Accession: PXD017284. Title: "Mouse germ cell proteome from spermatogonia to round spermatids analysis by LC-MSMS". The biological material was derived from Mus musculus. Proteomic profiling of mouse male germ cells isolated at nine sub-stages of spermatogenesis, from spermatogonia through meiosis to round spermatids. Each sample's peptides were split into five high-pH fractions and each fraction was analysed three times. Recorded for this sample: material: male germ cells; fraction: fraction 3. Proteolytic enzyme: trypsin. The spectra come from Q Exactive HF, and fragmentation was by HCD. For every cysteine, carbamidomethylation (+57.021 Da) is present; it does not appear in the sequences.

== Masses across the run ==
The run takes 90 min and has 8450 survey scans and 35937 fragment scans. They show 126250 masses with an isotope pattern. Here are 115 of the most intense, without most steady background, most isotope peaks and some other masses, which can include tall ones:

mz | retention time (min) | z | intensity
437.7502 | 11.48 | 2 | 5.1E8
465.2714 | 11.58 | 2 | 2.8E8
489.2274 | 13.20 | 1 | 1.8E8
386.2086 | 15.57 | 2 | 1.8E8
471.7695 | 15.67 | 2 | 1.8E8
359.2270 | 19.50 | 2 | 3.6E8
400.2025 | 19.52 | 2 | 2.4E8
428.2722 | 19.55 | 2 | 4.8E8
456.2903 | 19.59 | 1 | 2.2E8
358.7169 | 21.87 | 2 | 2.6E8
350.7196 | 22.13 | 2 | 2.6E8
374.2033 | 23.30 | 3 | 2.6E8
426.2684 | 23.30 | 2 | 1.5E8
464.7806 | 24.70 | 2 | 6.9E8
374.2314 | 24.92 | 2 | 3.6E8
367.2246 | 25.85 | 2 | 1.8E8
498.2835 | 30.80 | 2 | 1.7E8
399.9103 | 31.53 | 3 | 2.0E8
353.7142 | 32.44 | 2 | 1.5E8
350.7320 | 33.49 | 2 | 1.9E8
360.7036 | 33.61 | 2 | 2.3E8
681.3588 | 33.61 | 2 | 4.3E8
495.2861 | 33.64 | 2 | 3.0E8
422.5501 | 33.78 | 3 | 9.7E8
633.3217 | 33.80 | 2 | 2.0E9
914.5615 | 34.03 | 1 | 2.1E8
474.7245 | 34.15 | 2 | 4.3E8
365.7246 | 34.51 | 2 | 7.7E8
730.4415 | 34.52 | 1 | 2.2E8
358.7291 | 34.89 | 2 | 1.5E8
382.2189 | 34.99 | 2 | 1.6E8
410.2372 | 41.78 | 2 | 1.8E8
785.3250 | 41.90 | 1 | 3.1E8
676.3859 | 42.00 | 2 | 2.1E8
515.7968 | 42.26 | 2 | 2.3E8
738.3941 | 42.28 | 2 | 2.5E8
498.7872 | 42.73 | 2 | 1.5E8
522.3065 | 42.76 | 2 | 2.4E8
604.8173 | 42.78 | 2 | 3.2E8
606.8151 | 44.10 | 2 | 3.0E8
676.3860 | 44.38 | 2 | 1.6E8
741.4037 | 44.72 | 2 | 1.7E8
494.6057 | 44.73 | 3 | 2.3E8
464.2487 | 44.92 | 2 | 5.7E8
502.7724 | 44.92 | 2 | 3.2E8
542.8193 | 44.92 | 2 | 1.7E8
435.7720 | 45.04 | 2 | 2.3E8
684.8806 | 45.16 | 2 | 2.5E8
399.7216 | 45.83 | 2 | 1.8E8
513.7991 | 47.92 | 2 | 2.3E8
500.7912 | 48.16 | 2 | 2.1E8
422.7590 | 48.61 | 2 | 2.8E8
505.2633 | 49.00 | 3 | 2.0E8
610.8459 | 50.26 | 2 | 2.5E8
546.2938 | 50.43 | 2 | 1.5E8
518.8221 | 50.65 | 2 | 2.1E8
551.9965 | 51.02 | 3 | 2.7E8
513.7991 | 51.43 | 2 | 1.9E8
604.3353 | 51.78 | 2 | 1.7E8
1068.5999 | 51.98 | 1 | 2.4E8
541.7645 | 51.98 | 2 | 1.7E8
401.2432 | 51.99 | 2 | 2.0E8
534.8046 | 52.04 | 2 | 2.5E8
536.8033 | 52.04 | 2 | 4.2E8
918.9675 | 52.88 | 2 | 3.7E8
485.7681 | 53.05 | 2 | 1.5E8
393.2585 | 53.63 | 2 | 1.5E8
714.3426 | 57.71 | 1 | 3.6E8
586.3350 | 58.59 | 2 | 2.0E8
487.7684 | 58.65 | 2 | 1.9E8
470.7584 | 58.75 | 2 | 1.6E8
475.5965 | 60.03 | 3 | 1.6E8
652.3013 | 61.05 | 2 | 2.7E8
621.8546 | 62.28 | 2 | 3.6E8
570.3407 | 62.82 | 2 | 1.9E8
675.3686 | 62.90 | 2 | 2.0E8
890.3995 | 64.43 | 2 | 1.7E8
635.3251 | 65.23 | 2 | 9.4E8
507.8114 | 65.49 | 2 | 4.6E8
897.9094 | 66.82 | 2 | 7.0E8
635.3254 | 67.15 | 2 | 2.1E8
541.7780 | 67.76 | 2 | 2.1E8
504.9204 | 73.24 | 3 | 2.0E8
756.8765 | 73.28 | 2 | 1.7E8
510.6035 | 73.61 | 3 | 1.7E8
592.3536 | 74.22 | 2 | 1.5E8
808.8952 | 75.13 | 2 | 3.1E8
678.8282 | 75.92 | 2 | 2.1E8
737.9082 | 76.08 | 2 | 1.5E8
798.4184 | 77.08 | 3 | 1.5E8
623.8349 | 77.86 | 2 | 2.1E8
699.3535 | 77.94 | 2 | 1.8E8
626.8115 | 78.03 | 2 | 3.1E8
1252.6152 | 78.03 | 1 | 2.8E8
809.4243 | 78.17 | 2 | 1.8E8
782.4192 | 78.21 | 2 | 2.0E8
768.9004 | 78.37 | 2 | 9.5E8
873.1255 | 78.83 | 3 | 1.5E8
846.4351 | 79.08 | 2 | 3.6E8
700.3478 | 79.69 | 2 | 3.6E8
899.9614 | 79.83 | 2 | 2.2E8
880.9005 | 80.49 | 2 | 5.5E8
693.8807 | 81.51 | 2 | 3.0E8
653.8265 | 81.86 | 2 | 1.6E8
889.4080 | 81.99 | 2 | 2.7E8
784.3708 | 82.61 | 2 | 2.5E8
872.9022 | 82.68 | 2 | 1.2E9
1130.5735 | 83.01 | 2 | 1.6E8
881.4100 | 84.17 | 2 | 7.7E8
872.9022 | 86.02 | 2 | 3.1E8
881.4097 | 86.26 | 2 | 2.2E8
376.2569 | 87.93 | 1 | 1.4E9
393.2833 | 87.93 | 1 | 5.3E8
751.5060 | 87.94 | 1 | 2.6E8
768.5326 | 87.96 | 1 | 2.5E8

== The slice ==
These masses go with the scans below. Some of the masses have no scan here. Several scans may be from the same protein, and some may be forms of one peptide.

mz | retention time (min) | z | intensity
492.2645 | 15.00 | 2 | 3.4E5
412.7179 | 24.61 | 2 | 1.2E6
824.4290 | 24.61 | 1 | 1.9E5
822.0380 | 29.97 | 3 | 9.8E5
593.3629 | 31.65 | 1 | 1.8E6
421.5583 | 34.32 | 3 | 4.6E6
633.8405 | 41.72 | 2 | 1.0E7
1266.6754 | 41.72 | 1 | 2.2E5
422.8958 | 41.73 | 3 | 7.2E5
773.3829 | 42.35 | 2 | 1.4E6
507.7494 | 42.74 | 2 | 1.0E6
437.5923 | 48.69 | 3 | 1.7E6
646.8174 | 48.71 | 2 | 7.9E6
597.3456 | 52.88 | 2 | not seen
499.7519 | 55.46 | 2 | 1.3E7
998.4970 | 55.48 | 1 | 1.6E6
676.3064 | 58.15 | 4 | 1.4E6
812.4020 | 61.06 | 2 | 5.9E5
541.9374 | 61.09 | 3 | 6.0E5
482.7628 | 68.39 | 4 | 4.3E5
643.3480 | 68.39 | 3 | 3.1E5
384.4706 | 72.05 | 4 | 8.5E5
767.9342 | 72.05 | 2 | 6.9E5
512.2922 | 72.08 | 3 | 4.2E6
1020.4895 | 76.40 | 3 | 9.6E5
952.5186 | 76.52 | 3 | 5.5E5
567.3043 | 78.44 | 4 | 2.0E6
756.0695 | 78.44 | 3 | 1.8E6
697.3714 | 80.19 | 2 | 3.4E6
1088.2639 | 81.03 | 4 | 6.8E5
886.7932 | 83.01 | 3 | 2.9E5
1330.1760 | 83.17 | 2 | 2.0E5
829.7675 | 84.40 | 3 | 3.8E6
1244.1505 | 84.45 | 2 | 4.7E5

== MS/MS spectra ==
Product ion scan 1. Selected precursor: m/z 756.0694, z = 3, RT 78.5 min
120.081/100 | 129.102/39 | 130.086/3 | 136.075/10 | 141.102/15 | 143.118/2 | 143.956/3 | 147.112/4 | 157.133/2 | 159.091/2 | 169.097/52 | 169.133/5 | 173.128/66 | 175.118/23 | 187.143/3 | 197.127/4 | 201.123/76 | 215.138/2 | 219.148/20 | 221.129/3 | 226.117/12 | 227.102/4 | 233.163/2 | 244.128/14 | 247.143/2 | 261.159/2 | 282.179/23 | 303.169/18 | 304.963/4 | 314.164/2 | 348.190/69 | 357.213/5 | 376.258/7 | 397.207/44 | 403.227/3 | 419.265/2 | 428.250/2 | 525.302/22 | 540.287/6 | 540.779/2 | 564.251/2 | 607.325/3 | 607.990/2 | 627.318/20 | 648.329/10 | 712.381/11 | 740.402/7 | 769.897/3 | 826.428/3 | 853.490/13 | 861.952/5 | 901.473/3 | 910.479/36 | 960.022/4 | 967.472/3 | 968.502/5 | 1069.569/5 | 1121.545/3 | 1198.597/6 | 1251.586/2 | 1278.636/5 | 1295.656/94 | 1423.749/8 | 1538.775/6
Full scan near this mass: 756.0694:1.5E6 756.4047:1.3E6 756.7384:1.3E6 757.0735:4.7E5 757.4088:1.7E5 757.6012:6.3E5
Peak assignments: y1 175.12, y3 403.23, y4 540.29, y5 627.32, y5^2 314.16, y6 740.40, y7 853.49, y8 968.50, y9 1069.57, y10 1198.60, y11 1295.66, y11^2 648.33, y12 1423.75, y12^2 712.38, y13 1538.78, y13^2 769.90, y14^2 826.43, y15^2 861.95, y16^2 910.48, y17^2 960.02, b2 201.12, b3 348.19, y11-NH3 1278.64, y16-H2O^2 901.47, a2 173.13, internal PA-CO 141.10, internal PA 169.10, internal VP-CO 169.13, internal VP 197.13, internal FV-CO 219.15, internal PE 227.10, internal LF-CO 233.16, internal DK 244.13, internal FV 247.14, internal LF 261.16, internal PAL 282.18, internal LDK 357.21, internal PALD 397.21, internal ALDK 428.25, internal PALDK 525.30, immonium F 120.08
Candidate sequences:
1) SLFVPALDKPETDLLSHLDR [near certain, 99%]
Protein: Dual specificity protein phosphatase 12 (Dusp12, Q9D0T2)

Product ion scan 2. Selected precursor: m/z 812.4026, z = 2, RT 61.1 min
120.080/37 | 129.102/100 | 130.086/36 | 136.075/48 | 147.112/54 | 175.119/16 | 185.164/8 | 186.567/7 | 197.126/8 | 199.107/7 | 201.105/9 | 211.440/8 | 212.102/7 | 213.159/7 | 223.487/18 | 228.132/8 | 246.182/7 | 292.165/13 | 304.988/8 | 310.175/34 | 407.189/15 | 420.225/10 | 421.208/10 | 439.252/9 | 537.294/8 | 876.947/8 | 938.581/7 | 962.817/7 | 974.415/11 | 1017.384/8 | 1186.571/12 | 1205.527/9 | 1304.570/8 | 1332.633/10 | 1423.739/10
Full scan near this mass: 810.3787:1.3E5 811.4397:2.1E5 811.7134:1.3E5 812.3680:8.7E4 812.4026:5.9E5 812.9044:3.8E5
Peak assignments: y1 147.11, y2 310.18, y4 537.29, y10 1332.63, b2 292.17, b3 407.19, b7 974.42, b9 1186.57, y1-H2O 129.10, y1-NH3 130.09, y3-NH3 421.21, internal LV-CO 185.16, internal LV 213.16, internal VQ 228.13, immonium F 120.08, immonium Y 136.08
Candidate sequences:
1) KYN[Deamidated]FQYELVQYK [near certain, 99%]
Protein: UDP-glucose:glycoprotein glucosyltransferase 1 (Uggt1, Q6P5E4)

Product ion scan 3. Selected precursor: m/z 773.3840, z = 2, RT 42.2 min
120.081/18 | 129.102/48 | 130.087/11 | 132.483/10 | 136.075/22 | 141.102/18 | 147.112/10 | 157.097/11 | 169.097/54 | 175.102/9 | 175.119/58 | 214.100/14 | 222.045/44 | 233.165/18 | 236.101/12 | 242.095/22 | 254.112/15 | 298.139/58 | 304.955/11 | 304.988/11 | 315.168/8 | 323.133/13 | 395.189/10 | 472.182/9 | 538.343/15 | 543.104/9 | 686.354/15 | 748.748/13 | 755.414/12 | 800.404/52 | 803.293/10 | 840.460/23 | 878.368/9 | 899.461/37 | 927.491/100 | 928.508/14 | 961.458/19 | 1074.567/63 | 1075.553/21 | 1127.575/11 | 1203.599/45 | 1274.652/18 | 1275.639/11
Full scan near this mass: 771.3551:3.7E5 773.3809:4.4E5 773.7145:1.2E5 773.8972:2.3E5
Peak assignments: y1 175.12, y4 538.34, y7 840.46, y8 927.49, y9 1074.57, y10 1203.60, y11 1274.65, y12^2 686.35, b3-H2O 254.11, internal PAE 298.14, immonium F 120.08
Candidate sequences:
1) SSPAEFSSSQHLLR [near certain, 99%]
Protein: GRB2-associated-binding protein 2 (Gab2, Q9Z1S8)

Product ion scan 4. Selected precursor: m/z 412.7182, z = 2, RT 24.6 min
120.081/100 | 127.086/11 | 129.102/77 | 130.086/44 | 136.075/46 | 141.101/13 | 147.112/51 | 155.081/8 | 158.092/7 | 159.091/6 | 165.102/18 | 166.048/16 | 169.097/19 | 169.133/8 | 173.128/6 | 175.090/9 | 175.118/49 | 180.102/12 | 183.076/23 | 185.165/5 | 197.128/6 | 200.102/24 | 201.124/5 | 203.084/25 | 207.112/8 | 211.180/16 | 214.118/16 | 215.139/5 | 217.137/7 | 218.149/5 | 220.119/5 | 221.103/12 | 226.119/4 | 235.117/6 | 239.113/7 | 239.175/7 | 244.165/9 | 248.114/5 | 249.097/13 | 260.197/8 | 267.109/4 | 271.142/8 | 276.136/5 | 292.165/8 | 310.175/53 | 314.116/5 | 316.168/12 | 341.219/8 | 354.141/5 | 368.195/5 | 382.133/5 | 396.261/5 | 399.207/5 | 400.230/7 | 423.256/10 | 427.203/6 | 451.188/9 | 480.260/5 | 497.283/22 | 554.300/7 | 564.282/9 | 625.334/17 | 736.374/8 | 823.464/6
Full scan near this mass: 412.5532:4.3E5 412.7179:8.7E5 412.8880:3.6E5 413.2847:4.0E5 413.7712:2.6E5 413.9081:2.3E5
Peak assignments: y1 147.11, y2 310.18, y3 423.26, y4 554.30, y5 625.33, b2 200.10, b3 271.14, y1-H2O 129.10, y1-NH3 130.09, y2-H2O 292.17, y6-NH3 736.37, b2-NH3 183.08, internal AMI 316.17, immonium Y 136.08
Candidate sequences:
1) AQAMIYK [near certain, 99%]
Protein: HECT-type E3 ubiquitin transferase (Herc1, E9PZP8)

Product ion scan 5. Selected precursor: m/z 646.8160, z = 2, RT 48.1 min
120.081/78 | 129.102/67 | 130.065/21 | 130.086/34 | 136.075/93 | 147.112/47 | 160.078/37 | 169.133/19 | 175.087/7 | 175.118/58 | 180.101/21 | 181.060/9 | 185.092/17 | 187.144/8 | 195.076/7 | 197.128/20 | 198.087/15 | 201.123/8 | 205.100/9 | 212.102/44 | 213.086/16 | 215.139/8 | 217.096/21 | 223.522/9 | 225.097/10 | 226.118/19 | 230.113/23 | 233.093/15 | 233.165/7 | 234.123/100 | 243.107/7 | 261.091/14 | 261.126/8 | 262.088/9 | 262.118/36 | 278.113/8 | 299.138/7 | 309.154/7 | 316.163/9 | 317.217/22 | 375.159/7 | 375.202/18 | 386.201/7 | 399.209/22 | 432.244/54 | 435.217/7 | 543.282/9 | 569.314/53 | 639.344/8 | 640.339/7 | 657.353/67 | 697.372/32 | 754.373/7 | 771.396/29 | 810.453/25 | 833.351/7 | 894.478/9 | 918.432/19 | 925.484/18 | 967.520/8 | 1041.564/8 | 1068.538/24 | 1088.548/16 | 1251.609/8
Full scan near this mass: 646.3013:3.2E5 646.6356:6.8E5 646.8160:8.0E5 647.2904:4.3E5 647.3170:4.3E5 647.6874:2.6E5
Peak assignments: y1 147.11, y3 317.22, y4 432.24, y6 657.35, y7 771.40, y7^2 386.20, y8 918.43, b2 262.12, b3 375.20, y1-H2O 129.10, y1-NH3 130.09, y7-NH3 754.37, y9-CH4SO 967.52, a2 234.12, immonium F 120.08
Candidate sequences:
1) NFLM[Oxidation]NPQN[Deamidated]GLK [near certain, 99%]
Protein: Ubiquitin-like domain-containing CTD phosphatase 1 (Ublcp1, Q8BGR9)

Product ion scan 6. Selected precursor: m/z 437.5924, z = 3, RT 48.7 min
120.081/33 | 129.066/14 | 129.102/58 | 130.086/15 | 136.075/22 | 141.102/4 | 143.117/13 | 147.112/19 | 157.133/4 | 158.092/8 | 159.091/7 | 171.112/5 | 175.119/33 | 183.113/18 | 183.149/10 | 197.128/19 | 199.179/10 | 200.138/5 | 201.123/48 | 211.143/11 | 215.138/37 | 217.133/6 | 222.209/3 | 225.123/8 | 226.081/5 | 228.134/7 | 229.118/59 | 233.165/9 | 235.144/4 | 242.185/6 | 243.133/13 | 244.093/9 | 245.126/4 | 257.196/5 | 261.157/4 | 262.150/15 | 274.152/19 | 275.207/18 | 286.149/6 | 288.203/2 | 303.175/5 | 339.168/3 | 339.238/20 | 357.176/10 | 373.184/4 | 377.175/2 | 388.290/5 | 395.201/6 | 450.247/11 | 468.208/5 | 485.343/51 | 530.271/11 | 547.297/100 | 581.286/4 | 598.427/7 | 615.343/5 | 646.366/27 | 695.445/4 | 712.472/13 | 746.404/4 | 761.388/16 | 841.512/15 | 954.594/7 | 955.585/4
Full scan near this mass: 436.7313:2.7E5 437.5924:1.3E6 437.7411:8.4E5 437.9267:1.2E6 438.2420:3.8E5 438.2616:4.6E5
Peak assignments: y1 147.11, y2 275.21, y3 388.29, y4 485.34, y5 598.43, y6 712.47, y7 841.51, y8 954.59, b2 129.07, b3 228.13, b4 357.18, y1-H2O 129.10, y1-NH3 130.09, y2-H2O 257.20, y6-NH3 695.45, b4-H2O 339.17, b6-H2O 581.29, a3 200.14, internal PLK 339.24
Candidate sequences:
1) GAVELENLPLKK [near certain, 99%]
Protein: Vacuolar protein sorting 13D (Vps13d, B1ART2)
Likely interfering peptide: LDVPFQR (2+, m/z 437.74): y1 175.12, b2 229.12, y2 303.18, y3 450.25, y4 547.30, y5 646.37, y6 761.39

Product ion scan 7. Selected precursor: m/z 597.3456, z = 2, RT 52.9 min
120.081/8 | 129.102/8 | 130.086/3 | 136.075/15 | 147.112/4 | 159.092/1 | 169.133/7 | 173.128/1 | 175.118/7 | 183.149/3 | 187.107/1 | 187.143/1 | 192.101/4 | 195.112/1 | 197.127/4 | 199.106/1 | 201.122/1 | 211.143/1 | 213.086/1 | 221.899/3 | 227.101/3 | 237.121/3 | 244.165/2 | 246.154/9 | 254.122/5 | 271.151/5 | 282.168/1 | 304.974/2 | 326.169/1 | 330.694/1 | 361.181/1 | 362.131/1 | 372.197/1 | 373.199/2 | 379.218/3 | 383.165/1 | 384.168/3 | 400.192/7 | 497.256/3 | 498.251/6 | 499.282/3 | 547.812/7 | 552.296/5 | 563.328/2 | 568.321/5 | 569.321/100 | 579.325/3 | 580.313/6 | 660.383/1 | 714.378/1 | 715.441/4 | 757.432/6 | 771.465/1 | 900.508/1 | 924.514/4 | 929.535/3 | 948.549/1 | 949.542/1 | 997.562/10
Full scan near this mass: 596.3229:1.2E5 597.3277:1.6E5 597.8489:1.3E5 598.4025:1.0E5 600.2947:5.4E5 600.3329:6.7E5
Peak assignments: y1 147.11, y7 771.47, y8 900.51, y9 997.56, y9^2 499.28, y10^2 547.81, b2 197.13, y1-H2O 129.10, y1-NH3 130.09, a2 169.13
Candidate sequences:
1) VPPEGLLQNVK [very likely, 90%]
Protein: Vacuolar protein sorting 13D (Vps13d, B1ART2)

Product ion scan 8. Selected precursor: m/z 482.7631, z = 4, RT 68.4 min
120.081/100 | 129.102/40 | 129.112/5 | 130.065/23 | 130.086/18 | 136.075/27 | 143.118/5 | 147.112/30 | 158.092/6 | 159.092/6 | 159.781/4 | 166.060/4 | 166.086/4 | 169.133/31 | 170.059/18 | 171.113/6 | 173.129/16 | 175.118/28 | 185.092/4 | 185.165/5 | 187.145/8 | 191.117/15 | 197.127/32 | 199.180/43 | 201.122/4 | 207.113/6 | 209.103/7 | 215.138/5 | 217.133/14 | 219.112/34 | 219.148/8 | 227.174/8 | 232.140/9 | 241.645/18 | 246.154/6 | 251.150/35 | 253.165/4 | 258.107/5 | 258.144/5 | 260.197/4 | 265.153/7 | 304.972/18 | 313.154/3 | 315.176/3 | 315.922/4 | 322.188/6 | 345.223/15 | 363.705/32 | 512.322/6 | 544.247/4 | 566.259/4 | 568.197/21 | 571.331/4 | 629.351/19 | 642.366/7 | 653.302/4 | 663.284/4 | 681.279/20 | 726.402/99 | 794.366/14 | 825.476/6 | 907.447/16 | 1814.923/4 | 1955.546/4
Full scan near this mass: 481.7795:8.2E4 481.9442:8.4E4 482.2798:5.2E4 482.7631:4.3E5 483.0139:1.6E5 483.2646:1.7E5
Peak assignments: y1 175.12, y2 232.14, y3 345.22, y4^2 241.65, y5 629.35, y5^2 315.18, y6 726.40, y6^2 363.71, y7 825.48, b2 227.17, b8 907.45, y1-NH3 158.09, a2 199.18, internal LG-CO 143.12, internal PV-CO 169.13, internal LG 171.11, internal PV 197.13, internal HA 209.10, internal LH 251.15, internal LHA 322.19, immonium F 120.08, immonium R 129.11
Candidate sequences:
1) LILHAEDDPVVPFHLGR [near certain, 99%]
Protein: Lysophosphatidylserine lipase ABHD12 (Abhd12, Q99LR1)

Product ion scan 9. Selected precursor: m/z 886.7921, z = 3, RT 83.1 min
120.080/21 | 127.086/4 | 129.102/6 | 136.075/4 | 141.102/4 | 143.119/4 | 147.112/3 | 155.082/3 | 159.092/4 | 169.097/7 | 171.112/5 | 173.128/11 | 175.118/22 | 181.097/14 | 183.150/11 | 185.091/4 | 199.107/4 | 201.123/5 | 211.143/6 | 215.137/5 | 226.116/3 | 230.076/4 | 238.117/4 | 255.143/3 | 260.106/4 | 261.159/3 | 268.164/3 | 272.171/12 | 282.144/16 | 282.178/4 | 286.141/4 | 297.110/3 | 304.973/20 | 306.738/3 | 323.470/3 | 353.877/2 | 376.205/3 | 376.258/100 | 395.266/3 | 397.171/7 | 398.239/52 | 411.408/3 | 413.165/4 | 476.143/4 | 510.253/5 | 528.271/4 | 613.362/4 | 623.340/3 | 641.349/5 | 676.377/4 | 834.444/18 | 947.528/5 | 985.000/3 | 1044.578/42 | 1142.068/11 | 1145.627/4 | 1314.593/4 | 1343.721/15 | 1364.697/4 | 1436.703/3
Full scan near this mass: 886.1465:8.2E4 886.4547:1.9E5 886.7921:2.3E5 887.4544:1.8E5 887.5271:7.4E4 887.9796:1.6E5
Peak assignments: y1 175.12, y2 272.17, y5 676.38, y7 834.44, y8 947.53, y9 1044.58, y10 1145.63, y12 1343.72, b5 528.27, b6 641.35, y2-NH3 255.14, b3-H2O 282.14, b4-H2O 397.17, b5-H2O 510.25, b6-H2O 623.34, a2 215.14, internal LGD 286.14, internal DNMD 476.14, immonium Y 136.08
Candidate sequences:
1) ELGDLLVDNMDVPTTPLSAYQIPR via the M+1 peak [very likely, 85%]
2) another sequence or form [long shot, 15%]
Protein: GRB2-associated-binding protein 2 (Gab2, Q9Z1S8)

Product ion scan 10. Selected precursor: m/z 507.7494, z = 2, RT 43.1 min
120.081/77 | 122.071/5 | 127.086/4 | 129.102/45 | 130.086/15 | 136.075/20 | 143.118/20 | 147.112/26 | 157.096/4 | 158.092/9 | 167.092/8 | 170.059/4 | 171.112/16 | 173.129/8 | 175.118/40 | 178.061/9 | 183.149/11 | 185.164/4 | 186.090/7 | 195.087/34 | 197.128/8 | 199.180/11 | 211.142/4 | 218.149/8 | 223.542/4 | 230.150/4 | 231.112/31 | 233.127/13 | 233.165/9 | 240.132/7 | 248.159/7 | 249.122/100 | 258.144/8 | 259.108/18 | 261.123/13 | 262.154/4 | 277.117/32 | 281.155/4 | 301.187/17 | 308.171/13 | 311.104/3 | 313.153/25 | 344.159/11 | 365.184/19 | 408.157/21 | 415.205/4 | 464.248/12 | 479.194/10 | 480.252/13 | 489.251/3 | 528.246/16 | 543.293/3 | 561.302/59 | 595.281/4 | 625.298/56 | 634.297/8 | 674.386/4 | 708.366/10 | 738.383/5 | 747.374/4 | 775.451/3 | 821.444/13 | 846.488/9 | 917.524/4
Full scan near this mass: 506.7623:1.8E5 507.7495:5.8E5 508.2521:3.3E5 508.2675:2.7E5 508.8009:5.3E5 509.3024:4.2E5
Peak assignments: y1 147.11, y2 218.15, y3 365.18, y4 528.25, y5 625.30, y5^2 313.15, y6 738.38, b2 277.12, y1-H2O 129.10, y1-NH3 130.09, y3-CH4SO 301.19, y4-CH4SO 464.25, y5-CH4SO 561.30, y5-CH4SO^2 281.16, y6-CH4SO 674.39, b2-H2O 259.11, a2 249.12, internal IP-CO 183.15, internal IP 211.14, internal PY-CO 233.13, internal PY 261.12, internal YM[Oxidation] 311.10, internal PYM[Oxidation] 408.16, internal PYM[Oxidation]A 479.19, immonium F 120.08, immonium Y 136.08
Candidate sequences:
1) EFIPYM[Oxidation]AK [near certain, 99%]
Protein: UDP-glucose:glycoprotein glucosyltransferase 1 (Uggt1, Q6P5E4)

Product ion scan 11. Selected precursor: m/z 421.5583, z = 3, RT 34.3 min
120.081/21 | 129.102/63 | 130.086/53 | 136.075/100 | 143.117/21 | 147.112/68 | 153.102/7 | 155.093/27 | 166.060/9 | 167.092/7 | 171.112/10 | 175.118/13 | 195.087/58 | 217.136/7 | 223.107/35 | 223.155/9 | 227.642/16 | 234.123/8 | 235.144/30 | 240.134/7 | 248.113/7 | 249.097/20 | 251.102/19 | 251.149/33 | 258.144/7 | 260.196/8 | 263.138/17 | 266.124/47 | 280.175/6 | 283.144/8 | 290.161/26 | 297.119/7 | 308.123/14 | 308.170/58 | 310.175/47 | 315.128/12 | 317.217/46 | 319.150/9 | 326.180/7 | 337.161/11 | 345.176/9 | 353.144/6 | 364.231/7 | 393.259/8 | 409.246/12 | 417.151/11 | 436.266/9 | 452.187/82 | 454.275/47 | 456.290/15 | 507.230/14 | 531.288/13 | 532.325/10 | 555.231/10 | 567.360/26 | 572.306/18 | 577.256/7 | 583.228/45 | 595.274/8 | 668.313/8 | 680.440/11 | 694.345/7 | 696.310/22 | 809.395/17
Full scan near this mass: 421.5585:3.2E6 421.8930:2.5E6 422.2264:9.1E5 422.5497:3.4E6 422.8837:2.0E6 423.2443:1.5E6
Peak assignments: y1 147.11, y2 260.20, y3 317.22, y4 454.28, y4^2 227.64, y5 567.36, y6 680.44, b2 266.12, b3 337.16, b4 452.19, b5 583.23, b6 696.31, b7 809.40, y1-H2O 129.10, y1-NH3 130.09, y4-H2O 436.27, b2-H2O 248.11, b2-NH3 249.10, b3-H2O 319.15, a5 555.23, a6 668.31, internal LHG 308.17, internal QAD 315.13, internal LLH 364.23
Candidate sequences:
1) HQADMLLHGIK [near certain, 99%]
Protein: Protein FAM118A (Fam118a, Q91YN1)
Likely interfering peptide: KESYSVYVYK (3+, m/z 422.55): b2 258.14, y2 310.18, b3 345.18, y3 409.25, y4 572.31, b5 595.27

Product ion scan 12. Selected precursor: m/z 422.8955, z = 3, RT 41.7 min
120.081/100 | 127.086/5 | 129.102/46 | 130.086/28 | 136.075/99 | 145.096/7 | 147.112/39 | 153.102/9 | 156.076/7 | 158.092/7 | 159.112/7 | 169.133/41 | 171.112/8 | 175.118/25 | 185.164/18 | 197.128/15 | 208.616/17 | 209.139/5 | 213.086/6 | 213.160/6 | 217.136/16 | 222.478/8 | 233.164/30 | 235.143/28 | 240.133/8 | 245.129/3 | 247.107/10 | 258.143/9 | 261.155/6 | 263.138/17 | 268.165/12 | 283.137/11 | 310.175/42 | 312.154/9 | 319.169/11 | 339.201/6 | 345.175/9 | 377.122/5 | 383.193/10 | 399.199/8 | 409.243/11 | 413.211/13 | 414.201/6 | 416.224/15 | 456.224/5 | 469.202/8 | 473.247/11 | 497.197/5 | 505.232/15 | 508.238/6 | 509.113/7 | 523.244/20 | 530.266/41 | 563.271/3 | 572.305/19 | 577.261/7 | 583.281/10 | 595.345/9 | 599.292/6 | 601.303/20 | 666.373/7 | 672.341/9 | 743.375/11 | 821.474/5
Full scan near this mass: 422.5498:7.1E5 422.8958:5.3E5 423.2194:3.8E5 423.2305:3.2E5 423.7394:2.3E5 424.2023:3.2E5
Peak assignments: y1 175.12, y3 319.17, y4 416.22, y4^2 208.62, y5 473.25, y6 530.27, y7 601.30, y8 672.34, y9 743.38, b2 213.16, b6 595.35, b7 666.37, y1-NH3 158.09, y4-NH3 399.20, y5-NH3 456.22, y10-NH3^2 413.21, b3-H2O 310.18, a2 185.16, internal PVA 268.17, internal AGGP 283.14, internal VDP 312.15, internal PVAA 339.20, internal DPVA 383.19
Candidate sequences:
1) LVDPVAAAGGPGSR [near certain, 99%]
Protein: CD2 antigen cytoplasmic tail-binding protein 2 (Cd2bp2, Q9CWK3)

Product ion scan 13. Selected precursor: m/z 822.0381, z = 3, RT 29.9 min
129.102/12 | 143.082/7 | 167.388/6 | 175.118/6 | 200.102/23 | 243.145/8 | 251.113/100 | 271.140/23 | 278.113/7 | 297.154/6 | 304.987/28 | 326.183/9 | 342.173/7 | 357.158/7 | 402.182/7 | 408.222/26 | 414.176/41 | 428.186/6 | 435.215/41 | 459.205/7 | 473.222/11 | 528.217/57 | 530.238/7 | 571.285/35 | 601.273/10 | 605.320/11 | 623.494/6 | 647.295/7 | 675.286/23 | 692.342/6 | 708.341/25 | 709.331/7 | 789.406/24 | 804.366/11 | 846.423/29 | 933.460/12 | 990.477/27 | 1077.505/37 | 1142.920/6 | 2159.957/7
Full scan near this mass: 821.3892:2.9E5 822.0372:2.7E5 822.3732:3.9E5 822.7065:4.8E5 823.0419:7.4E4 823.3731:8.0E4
Peak assignments: y5 435.22, y7 605.32, y8 692.34, y9 789.41, y10 846.42, y11 933.46, y12 990.48, y13 1077.51, b2 143.08, b3 200.10, b4 271.14, b5 402.18, b6 473.22, b7 530.24, b8 601.27, y1-H2O 129.10, a4 243.15
Candidate sequences:
1) AAGAMAGAAGGSGAGGSGGASGSGPSGLGSGSK [very likely, 90%]
Protein: Doublesex- and mab-3-related transcription factor 1 (Dmrt1, Q9QZ59)

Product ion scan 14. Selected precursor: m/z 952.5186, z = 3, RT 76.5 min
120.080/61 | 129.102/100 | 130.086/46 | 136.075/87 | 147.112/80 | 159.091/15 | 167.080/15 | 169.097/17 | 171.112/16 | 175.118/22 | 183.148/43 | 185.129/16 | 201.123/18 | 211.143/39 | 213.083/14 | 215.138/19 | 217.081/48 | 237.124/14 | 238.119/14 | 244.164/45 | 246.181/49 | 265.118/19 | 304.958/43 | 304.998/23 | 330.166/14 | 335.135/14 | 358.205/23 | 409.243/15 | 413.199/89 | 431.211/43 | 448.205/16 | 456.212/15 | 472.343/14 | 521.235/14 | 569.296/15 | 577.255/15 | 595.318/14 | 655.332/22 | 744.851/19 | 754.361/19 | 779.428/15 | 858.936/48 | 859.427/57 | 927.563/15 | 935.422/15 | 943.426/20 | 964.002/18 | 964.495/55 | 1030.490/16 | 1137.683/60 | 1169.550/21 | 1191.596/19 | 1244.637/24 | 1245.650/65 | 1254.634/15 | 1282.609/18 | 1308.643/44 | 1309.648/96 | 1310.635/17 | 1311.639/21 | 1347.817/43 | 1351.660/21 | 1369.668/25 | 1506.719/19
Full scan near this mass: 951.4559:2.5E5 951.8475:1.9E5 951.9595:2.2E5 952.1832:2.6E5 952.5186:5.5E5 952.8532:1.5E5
Peak assignments: y1 147.11, y2 246.18, y4 472.34, y11 1137.68, y13 1347.82, b10 1169.55, b12 1369.67, b13 1506.72, b15^2 858.94, b17^2 964.00, b22^2 1191.60, y1-H2O 129.10, y1-NH3 130.09, b12-H2O 1351.66, b13-H2O^2 744.85, b17^2 M+1 964.50
Candidate sequences:
1) RQQAQEEELGISHPIPLPSAAELLVK via the M+2 peak [very likely, 85%]
2) another sequence or form [long shot, 15%]
Protein: Doublesex- and mab-3-related transcription factor 1 (Dmrt1, Q9QZ59)

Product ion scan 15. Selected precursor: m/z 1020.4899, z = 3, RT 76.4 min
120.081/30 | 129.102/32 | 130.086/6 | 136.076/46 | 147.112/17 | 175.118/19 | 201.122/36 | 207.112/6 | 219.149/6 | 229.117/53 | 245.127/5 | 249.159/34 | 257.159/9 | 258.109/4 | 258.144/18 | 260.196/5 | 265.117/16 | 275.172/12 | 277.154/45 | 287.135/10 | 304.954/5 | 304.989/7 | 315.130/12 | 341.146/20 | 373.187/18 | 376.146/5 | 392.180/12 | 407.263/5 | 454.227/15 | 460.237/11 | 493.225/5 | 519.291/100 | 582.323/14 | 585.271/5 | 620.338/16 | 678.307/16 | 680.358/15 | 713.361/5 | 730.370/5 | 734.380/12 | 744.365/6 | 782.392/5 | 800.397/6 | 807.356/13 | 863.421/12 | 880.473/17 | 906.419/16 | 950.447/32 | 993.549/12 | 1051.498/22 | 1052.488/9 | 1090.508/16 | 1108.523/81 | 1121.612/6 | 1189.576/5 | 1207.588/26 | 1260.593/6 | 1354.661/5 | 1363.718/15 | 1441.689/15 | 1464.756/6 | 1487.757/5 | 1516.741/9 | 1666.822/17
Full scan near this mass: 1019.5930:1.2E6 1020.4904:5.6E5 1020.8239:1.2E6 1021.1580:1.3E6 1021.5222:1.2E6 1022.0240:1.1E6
Peak assignments: y1 147.11, y2 275.17, y4 519.29, y5 620.34, y6 734.38, y7 863.42, y8 950.45, y9 1051.50, y10 1108.52, y11 1207.59, y12 1354.66, y13 1441.69, b2 229.12, b3 392.18, b4 493.23, b6 678.31, b7 807.36, b8 906.42, b11 1260.59, b13^2 744.37, y1-H2O 129.10, y1-NH3 130.09, y2-H2O 257.16, y2-NH3 258.14, y10-H2O 1090.51, y11-H2O 1189.58, a2 201.12, internal PF 245.13, internal QE 258.11, internal YT 265.12, internal TGQ 287.14, internal GQE 315.13, internal PEN 341.15, internal PFQ 373.19, internal PENL 454.23, internal PENLM 585.27, immonium F 120.08, immonium Y 136.08
Candidate sequences:
1) VEYTGQEVKPENLMSFVGTSENTPFQK [near certain, 99%]
Protein: Ral GTPase activating protein, alpha subunit 1 (Ralgapa1, A0A2I3BRX9)

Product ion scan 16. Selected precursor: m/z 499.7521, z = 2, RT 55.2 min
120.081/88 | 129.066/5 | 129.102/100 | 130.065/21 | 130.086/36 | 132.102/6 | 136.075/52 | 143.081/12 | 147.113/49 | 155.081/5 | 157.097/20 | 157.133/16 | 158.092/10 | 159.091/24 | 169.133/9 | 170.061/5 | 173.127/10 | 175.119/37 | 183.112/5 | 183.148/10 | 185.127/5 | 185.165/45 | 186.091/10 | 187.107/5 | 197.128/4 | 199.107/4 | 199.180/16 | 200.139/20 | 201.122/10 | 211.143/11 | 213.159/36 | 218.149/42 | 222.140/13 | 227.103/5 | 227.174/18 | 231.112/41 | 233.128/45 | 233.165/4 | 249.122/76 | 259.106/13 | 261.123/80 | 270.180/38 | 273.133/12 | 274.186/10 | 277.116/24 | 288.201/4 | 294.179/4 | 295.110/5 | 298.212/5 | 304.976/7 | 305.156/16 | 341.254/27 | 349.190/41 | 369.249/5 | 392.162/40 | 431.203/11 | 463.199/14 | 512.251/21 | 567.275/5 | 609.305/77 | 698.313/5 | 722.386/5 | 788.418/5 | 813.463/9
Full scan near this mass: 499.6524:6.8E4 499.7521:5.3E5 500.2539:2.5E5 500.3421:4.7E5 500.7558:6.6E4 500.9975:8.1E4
Against scan 10, the neutral mass is about 15.99 Da lighter. Recurring here: scan 10's b2, y1 and y2. Shifted by that mass, divided by the ion's charge: that scan's y3 to 349.19, y4 to 512.25, y5 to 609.31, y5^2 to 305.16, y6 to 722.39.
Peak assignments: y1 147.11, y2 218.15, y3 349.19, y4 512.25, y5 609.31, y5^2 305.16, y6 722.39, b2 277.12, y1-H2O 129.10, y1-NH3 130.09, y2-H2O 200.14, y2-NH3 201.12, b2-H2O 259.11, a2 249.12, internal PYM 392.16, internal PYMA 463.20, immonium F 120.08, immonium Y 136.08
Candidate sequences:
1) EFIPYMAK [near certain, 99%]
Protein: UDP-glucose:glycoprotein glucosyltransferase 1 (Uggt1, Q6P5E4)

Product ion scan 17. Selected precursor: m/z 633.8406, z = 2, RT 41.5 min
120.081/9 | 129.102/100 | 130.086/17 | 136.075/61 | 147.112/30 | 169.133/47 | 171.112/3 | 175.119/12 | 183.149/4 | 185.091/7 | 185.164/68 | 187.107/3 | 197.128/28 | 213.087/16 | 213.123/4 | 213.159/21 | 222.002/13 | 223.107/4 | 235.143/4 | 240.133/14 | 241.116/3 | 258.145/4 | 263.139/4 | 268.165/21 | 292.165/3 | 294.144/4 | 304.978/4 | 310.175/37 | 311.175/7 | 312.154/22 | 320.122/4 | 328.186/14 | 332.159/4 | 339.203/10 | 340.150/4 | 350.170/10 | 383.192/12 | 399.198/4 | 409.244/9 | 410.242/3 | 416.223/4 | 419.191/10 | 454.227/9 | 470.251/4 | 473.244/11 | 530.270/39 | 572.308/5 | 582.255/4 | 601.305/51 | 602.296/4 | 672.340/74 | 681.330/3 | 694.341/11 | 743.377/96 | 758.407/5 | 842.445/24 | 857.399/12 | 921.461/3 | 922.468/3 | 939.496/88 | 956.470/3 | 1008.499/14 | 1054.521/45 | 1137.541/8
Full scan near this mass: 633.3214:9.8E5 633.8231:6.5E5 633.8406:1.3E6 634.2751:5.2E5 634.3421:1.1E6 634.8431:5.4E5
The same neutral mass as scan 12, at another charge and at about the same time. Recurring here: scan 12's b2, y1, y4, y5, y6, y7, y8 and y9.
Peak assignments: y1 175.12, y4 416.22, y5 473.24, y6 530.27, y7 601.31, y8 672.34, y9 743.38, y10 842.45, y11 939.50, y11^2 470.25, y12 1054.52, b2 213.16, b3 328.19, y4-NH3 399.20, y11-NH3 922.47, b3-H2O 310.18, a2 185.16, internal PV-CO 169.13, internal VA 171.11, internal DP-CO 185.09, internal PV 197.13, internal DP 213.09, internal PVA 268.17, internal VDP 312.15, internal PVAA 339.20, internal DPVA 383.19
Candidate sequences:
1) LVDPVAAAGGPGSR [near certain, 99%]
Protein: CD2 antigen cytoplasmic tail-binding protein 2 (Cd2bp2, Q9CWK3)
Likely interfering peptide: KESYSVYVYK (2+, m/z 633.32): y1 147.11, b2 258.15, y3 409.24, y4 572.31, b6 694.34, y6 758.41, b7 857.40, b8 956.47, y8 1008.50, y9 1137.54

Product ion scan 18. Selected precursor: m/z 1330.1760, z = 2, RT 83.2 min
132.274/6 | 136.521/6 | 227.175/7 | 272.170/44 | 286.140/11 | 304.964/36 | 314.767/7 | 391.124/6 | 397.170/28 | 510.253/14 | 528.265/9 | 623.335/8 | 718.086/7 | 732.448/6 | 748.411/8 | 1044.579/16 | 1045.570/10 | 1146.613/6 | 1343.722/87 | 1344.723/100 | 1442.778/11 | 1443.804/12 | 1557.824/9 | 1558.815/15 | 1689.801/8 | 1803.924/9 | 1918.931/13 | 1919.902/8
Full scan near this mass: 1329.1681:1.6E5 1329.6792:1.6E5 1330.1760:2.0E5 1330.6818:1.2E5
Peak assignments: y2 272.17, y9 1044.58, y12 1343.72, y13 1442.78, y14 1557.82, b5 528.27, b4-H2O 397.17, b5-H2O 510.25, b6-H2O 623.34, internal LL 227.18, internal LGD 286.14, y12 M+1 1344.72, y14 M+1 1558.82
Candidate sequences:
1) ELGDLLVDNMDVPTTPLSAYQIPR via the M+2 peak [very likely, 85%]
2) another sequence or form [long shot, 15%]
Protein: GRB2-associated-binding protein 2 (Gab2, Q9Z1S8)

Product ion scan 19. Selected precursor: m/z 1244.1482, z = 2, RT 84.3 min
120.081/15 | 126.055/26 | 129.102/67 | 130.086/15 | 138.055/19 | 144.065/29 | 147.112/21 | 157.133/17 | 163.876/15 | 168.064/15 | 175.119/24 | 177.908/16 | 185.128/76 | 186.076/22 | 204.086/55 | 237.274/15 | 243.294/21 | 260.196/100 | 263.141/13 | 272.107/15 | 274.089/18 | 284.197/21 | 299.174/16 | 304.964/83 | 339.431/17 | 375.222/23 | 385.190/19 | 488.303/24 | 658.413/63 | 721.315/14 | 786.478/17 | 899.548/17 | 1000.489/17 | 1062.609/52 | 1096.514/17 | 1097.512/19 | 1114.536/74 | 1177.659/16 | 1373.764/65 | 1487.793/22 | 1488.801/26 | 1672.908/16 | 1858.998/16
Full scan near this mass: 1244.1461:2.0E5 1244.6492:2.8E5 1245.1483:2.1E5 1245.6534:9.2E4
Peak assignments: y1 147.11, y2 260.20, y3 375.22, y4 488.30, y6 658.41, y7 786.48, y8 899.55, y9 1062.61, y10 1177.66, y12 1373.76, y13 1487.79, y15 1672.91, y17 1859.00, b2 185.13, b3 284.20, b10 1000.49, b11 1114.54, y1-H2O 129.10, y1-NH3 130.09, b11-H2O 1096.51, b11-NH3 1097.51, a2 157.13, y13 M+1 1488.80
Candidate sequences:
1) ALVSEEGEGKNPVDYIQGLLDLK [near certain, 99%]
Protein: Cullin-3 (Cul3, Q9JLV5)

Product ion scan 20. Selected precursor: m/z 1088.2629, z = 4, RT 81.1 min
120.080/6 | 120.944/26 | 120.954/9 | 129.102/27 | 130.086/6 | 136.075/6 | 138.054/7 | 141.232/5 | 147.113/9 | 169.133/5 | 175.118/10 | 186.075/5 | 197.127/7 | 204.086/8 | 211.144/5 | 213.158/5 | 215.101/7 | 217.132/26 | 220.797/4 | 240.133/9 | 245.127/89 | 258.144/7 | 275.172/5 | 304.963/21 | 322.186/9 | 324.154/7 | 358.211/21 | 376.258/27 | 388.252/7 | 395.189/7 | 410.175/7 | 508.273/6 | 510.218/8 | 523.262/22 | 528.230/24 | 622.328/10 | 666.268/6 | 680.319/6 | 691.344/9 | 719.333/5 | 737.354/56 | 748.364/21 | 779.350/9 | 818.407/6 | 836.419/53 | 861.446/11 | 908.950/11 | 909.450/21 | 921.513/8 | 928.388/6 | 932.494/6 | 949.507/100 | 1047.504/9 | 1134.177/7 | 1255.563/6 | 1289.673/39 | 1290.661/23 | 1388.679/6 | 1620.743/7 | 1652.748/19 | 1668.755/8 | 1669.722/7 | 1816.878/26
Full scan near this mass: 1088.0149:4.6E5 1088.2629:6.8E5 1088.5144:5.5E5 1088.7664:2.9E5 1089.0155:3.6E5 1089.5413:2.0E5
Peak assignments: y1 147.11, y2 275.17, y3 388.25, y6 691.34, y7 748.36, y8 861.45, y10 1047.50, y15 1652.75, b4 410.18, b5 523.26, b6 622.33, b7 737.35, b8 836.42, b9 949.51, y1-H2O 129.10, y1-NH3 130.09, y2-NH3 258.14, b7-H2O 719.33, b8-H2O 818.41, b9-NH3 932.49, b26-NH3^2 1388.68, a9 921.51, internal PPE 324.15, internal PPEA 395.19, internal PPEAD 510.22, immonium Y 136.08
Candidate sequences:
1) HSNALVDVLPPEADSSIM[Oxidation]MLTSDQKPDVMYADIGGMDIQK via the M+2 peak [long shot, 30%]
2) HSNALVDVLPPEADSSIMM[Oxidation]LTSDQKPDVMYADIGGMDIQK via the M+2 peak [long shot, 30%]
3) HSNALVDVLPPEADSSIMMLTSDQKPDVM[Oxidation]YADIGGMDIQK via the M+2 peak [long shot, 25%]
Protein: 26S proteasome regulatory subunit 6B (Psmc4, P54775)

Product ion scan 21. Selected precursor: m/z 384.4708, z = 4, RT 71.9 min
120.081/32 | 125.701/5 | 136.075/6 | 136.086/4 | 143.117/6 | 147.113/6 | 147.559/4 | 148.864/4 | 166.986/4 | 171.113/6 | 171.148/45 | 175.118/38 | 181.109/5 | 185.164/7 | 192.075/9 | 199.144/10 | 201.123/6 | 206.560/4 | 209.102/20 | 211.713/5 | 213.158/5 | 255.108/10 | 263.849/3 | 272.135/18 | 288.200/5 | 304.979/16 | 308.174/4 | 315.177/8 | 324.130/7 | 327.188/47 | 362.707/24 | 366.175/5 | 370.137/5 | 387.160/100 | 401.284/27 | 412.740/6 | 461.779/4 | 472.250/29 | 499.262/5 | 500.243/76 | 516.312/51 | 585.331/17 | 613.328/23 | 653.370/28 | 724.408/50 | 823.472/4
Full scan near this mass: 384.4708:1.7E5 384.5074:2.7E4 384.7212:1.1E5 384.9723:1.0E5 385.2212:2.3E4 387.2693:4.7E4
Peak assignments: y1 175.12, y2 288.20, y3 401.28, y4 516.31, y5 653.37, y5^2 327.19, y6 724.41, y6^2 362.71, y7 823.47, y8^2 461.78, b2 272.14, b3 387.16, b4 500.24, b5 613.33, b2-NH3 255.11, b3-NH3 370.14, a4 472.25, a5 585.33, internal VA-CO 143.12, internal VA 171.11, internal VV-CO 171.15, internal AH-CO 181.11, internal LV-CO 185.16, internal VV 199.14, internal AH 209.10, internal LV 213.16, internal AHD 324.13, internal HDL 366.18
Candidate sequences:
1) DRDLLVVAHDLIR [near certain, 99%]
Protein: Protein FAM118A (Fam118a, Q91YN1)

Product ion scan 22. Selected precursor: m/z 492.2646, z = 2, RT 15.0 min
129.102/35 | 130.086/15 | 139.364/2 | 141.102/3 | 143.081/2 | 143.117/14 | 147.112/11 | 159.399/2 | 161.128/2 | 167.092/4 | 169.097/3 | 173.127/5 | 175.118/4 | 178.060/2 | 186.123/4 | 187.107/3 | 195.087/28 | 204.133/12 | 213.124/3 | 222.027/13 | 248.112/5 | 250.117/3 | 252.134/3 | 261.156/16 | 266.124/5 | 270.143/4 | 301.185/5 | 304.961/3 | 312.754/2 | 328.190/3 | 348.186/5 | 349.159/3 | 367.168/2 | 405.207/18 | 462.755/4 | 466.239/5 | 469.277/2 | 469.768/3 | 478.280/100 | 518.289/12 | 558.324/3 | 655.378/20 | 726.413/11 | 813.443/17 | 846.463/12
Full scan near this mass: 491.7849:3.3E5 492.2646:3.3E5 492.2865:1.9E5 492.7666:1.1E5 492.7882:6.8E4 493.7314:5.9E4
Peak assignments: y1 147.11, y2 204.13, y3 261.16, y4 348.19, y5 405.21, y6 518.29, y10 846.46, b2 195.09, b3 266.12, b4 367.17, b5 466.24, y1-H2O 129.10, y1-NH3 130.09, y2-H2O 186.12, y2-NH3 187.11, b3-H2O 248.11, b4-H2O 349.16, a2 167.09
Candidate sequences:
1) HGATVLGSGGK [near certain, 99%]
Protein: HECT-type E3 ubiquitin transferase (Herc1, E9PZP8)

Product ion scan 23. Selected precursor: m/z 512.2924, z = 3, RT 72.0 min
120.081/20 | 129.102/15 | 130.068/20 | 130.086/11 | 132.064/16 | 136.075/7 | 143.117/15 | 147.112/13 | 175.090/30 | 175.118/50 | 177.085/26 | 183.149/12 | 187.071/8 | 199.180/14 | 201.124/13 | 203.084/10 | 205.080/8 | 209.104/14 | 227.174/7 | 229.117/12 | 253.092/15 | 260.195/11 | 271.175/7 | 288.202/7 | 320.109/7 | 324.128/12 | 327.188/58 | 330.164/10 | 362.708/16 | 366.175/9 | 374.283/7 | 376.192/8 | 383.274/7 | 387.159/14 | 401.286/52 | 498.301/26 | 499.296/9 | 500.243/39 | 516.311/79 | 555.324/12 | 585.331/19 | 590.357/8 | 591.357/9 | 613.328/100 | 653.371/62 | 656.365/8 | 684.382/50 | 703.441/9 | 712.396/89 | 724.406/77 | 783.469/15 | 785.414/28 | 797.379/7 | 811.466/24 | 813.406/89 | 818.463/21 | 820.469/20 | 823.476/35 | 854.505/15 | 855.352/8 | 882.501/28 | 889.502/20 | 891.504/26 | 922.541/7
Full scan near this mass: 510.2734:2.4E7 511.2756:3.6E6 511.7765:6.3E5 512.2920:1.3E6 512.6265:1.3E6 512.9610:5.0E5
The same neutral mass as scan 21, at another charge and at about the same time. Recurring here: scan 21's y2, y3, y4, y5, y5^2, y6, y6^2 and y7.
Peak assignments: y1 175.12, y2 288.20, y3 401.29, y4 516.31, y5 653.37, y5^2 327.19, y6 724.41, y6^2 362.71, y7 823.48, y8 922.54, b3 387.16, b4 500.24, b5 613.33, b6 712.40, b7 811.47, b8 882.50, y2-NH3 271.18, y3-H2O 383.27, y4-H2O 498.30, a5 585.33, a7 783.47, a8 854.51, internal LL-CO 199.18, internal DL-CO 201.12, internal AH 209.10, internal LL 227.17, internal DL 229.12, internal HD 253.09, internal AHD 324.13, internal HDL 366.18
Candidate sequences:
1) DRDLLVVAHDLIR [near certain, 99%]
Protein: Protein FAM118A (Fam118a, Q91YN1)

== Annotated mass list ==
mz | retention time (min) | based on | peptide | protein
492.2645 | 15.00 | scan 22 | HGATVLGSGGK | Herc1
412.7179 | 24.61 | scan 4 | AQAMIYK | Herc1
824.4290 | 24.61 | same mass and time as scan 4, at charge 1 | AQAMIYK | Herc1
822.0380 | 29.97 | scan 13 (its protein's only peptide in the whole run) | AAGAMAGAAGGSGAGGSGGASGSGPSGLGSGSK | Dmrt1 (rests on one peptide)
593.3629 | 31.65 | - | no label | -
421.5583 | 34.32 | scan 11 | HQADMLLHGIK | Fam118a
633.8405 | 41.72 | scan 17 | LVDPVAAAGGPGSR | Cd2bp2
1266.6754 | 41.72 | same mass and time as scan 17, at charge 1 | LVDPVAAAGGPGSR | Cd2bp2
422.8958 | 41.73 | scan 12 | LVDPVAAAGGPGSR | Cd2bp2
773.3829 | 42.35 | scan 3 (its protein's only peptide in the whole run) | SSPAEFSSSQHLLR | Gab2 (rests on one peptide)
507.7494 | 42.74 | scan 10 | EFIPYM[Oxidation]AK | Uggt1
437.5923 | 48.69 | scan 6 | GAVELENLPLKK | Vps13d
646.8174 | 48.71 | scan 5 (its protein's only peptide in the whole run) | NFLM[Oxidation]NPQN[Deamidated]GLK | Ublcp1 (rests on one peptide)
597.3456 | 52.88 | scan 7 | VPPEGLLQNVK | Vps13d
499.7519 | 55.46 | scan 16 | EFIPYMAK | Uggt1
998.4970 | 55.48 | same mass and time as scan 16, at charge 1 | EFIPYMAK | Uggt1
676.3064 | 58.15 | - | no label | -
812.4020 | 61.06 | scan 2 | KYN[Deamidated]FQYELVQYK | Uggt1
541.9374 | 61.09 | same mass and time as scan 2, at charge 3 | KYN[Deamidated]FQYELVQYK | Uggt1
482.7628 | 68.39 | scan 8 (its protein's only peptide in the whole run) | LILHAEDDPVVPFHLGR | Abhd12 (rests on one peptide)
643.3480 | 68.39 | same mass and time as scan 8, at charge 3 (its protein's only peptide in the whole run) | LILHAEDDPVVPFHLGR | Abhd12 (rests on one peptide)
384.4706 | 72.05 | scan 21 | DRDLLVVAHDLIR | Fam118a
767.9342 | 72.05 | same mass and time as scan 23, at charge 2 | DRDLLVVAHDLIR | Fam118a
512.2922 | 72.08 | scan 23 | DRDLLVVAHDLIR | Fam118a
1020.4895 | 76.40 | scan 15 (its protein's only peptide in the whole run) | VEYTGQEVKPENLMSFVGTSENTPFQK | Ralgapa1 (rests on one peptide)
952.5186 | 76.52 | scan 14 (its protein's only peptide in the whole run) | RQQAQEEELGISHPIPLPSAAELLVK via the M+2 peak | Dmrt1 (rests on one peptide)
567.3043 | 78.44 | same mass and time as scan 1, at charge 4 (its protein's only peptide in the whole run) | SLFVPALDKPETDLLSHLDR | Dusp12 (rests on one peptide)
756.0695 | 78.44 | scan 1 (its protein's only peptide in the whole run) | SLFVPALDKPETDLLSHLDR | Dusp12 (rests on one peptide)
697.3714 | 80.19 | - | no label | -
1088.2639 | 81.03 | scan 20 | HSNALVDVLPPEADSSIM[Oxidation]MLTSDQKPDVMYADIGGMDIQK via the M+2 peak (site uncertain) | Psmc4
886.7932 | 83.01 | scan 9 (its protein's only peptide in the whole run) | ELGDLLVDNMDVPTTPLSAYQIPR via the M+1 peak | Gab2 (rests on one peptide)
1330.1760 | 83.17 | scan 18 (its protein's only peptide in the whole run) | ELGDLLVDNMDVPTTPLSAYQIPR via the M+2 peak | Gab2 (rests on one peptide)
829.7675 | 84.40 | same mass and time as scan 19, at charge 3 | ALVSEEGEGKNPVDYIQGLLDLK | Cul3
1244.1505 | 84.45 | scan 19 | ALVSEEGEGKNPVDYIQGLLDLK | Cul3

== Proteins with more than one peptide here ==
- Scans 2, 10 and 16: 2 peptides of UDP-glucose:glycoprotein glucosyltransferase 1 (Uggt1, Q6P5E4). These scans cover residues 1301-1320 of its 1551 residues.
- Scans 3, 9 and 18: 2 peptides of GRB2-associated-binding protein 2 (Gab2, Q9Z1S8). These scans cover residues 142-155 and 302-325 of its 665 residues.
- Scans 4 and 22: 2 peptides of HECT-type E3 ubiquitin transferase (Herc1, E9PZP8). These scans cover residues 2590-2596 and 2812-2822 of its 4859 residues.
- Scans 6 and 7: 2 peptides of Vacuolar protein sorting 13D (Vps13d, B1ART2). These scans cover residues 33-44 and 1847-1857 of its 4390 residues.
- Scans 11, 21 and 23: 2 peptides of Protein FAM118A (Fam118a, Q91YN1). These scans cover residues 84-96 and 274-284 of its 357 residues.
- Scans 13 and 14: 2 peptides of Doublesex- and mab-3-related transcription factor 1 (Dmrt1, Q9QZ59). These scans cover residues 34-66 and 121-146 of its 374 residues.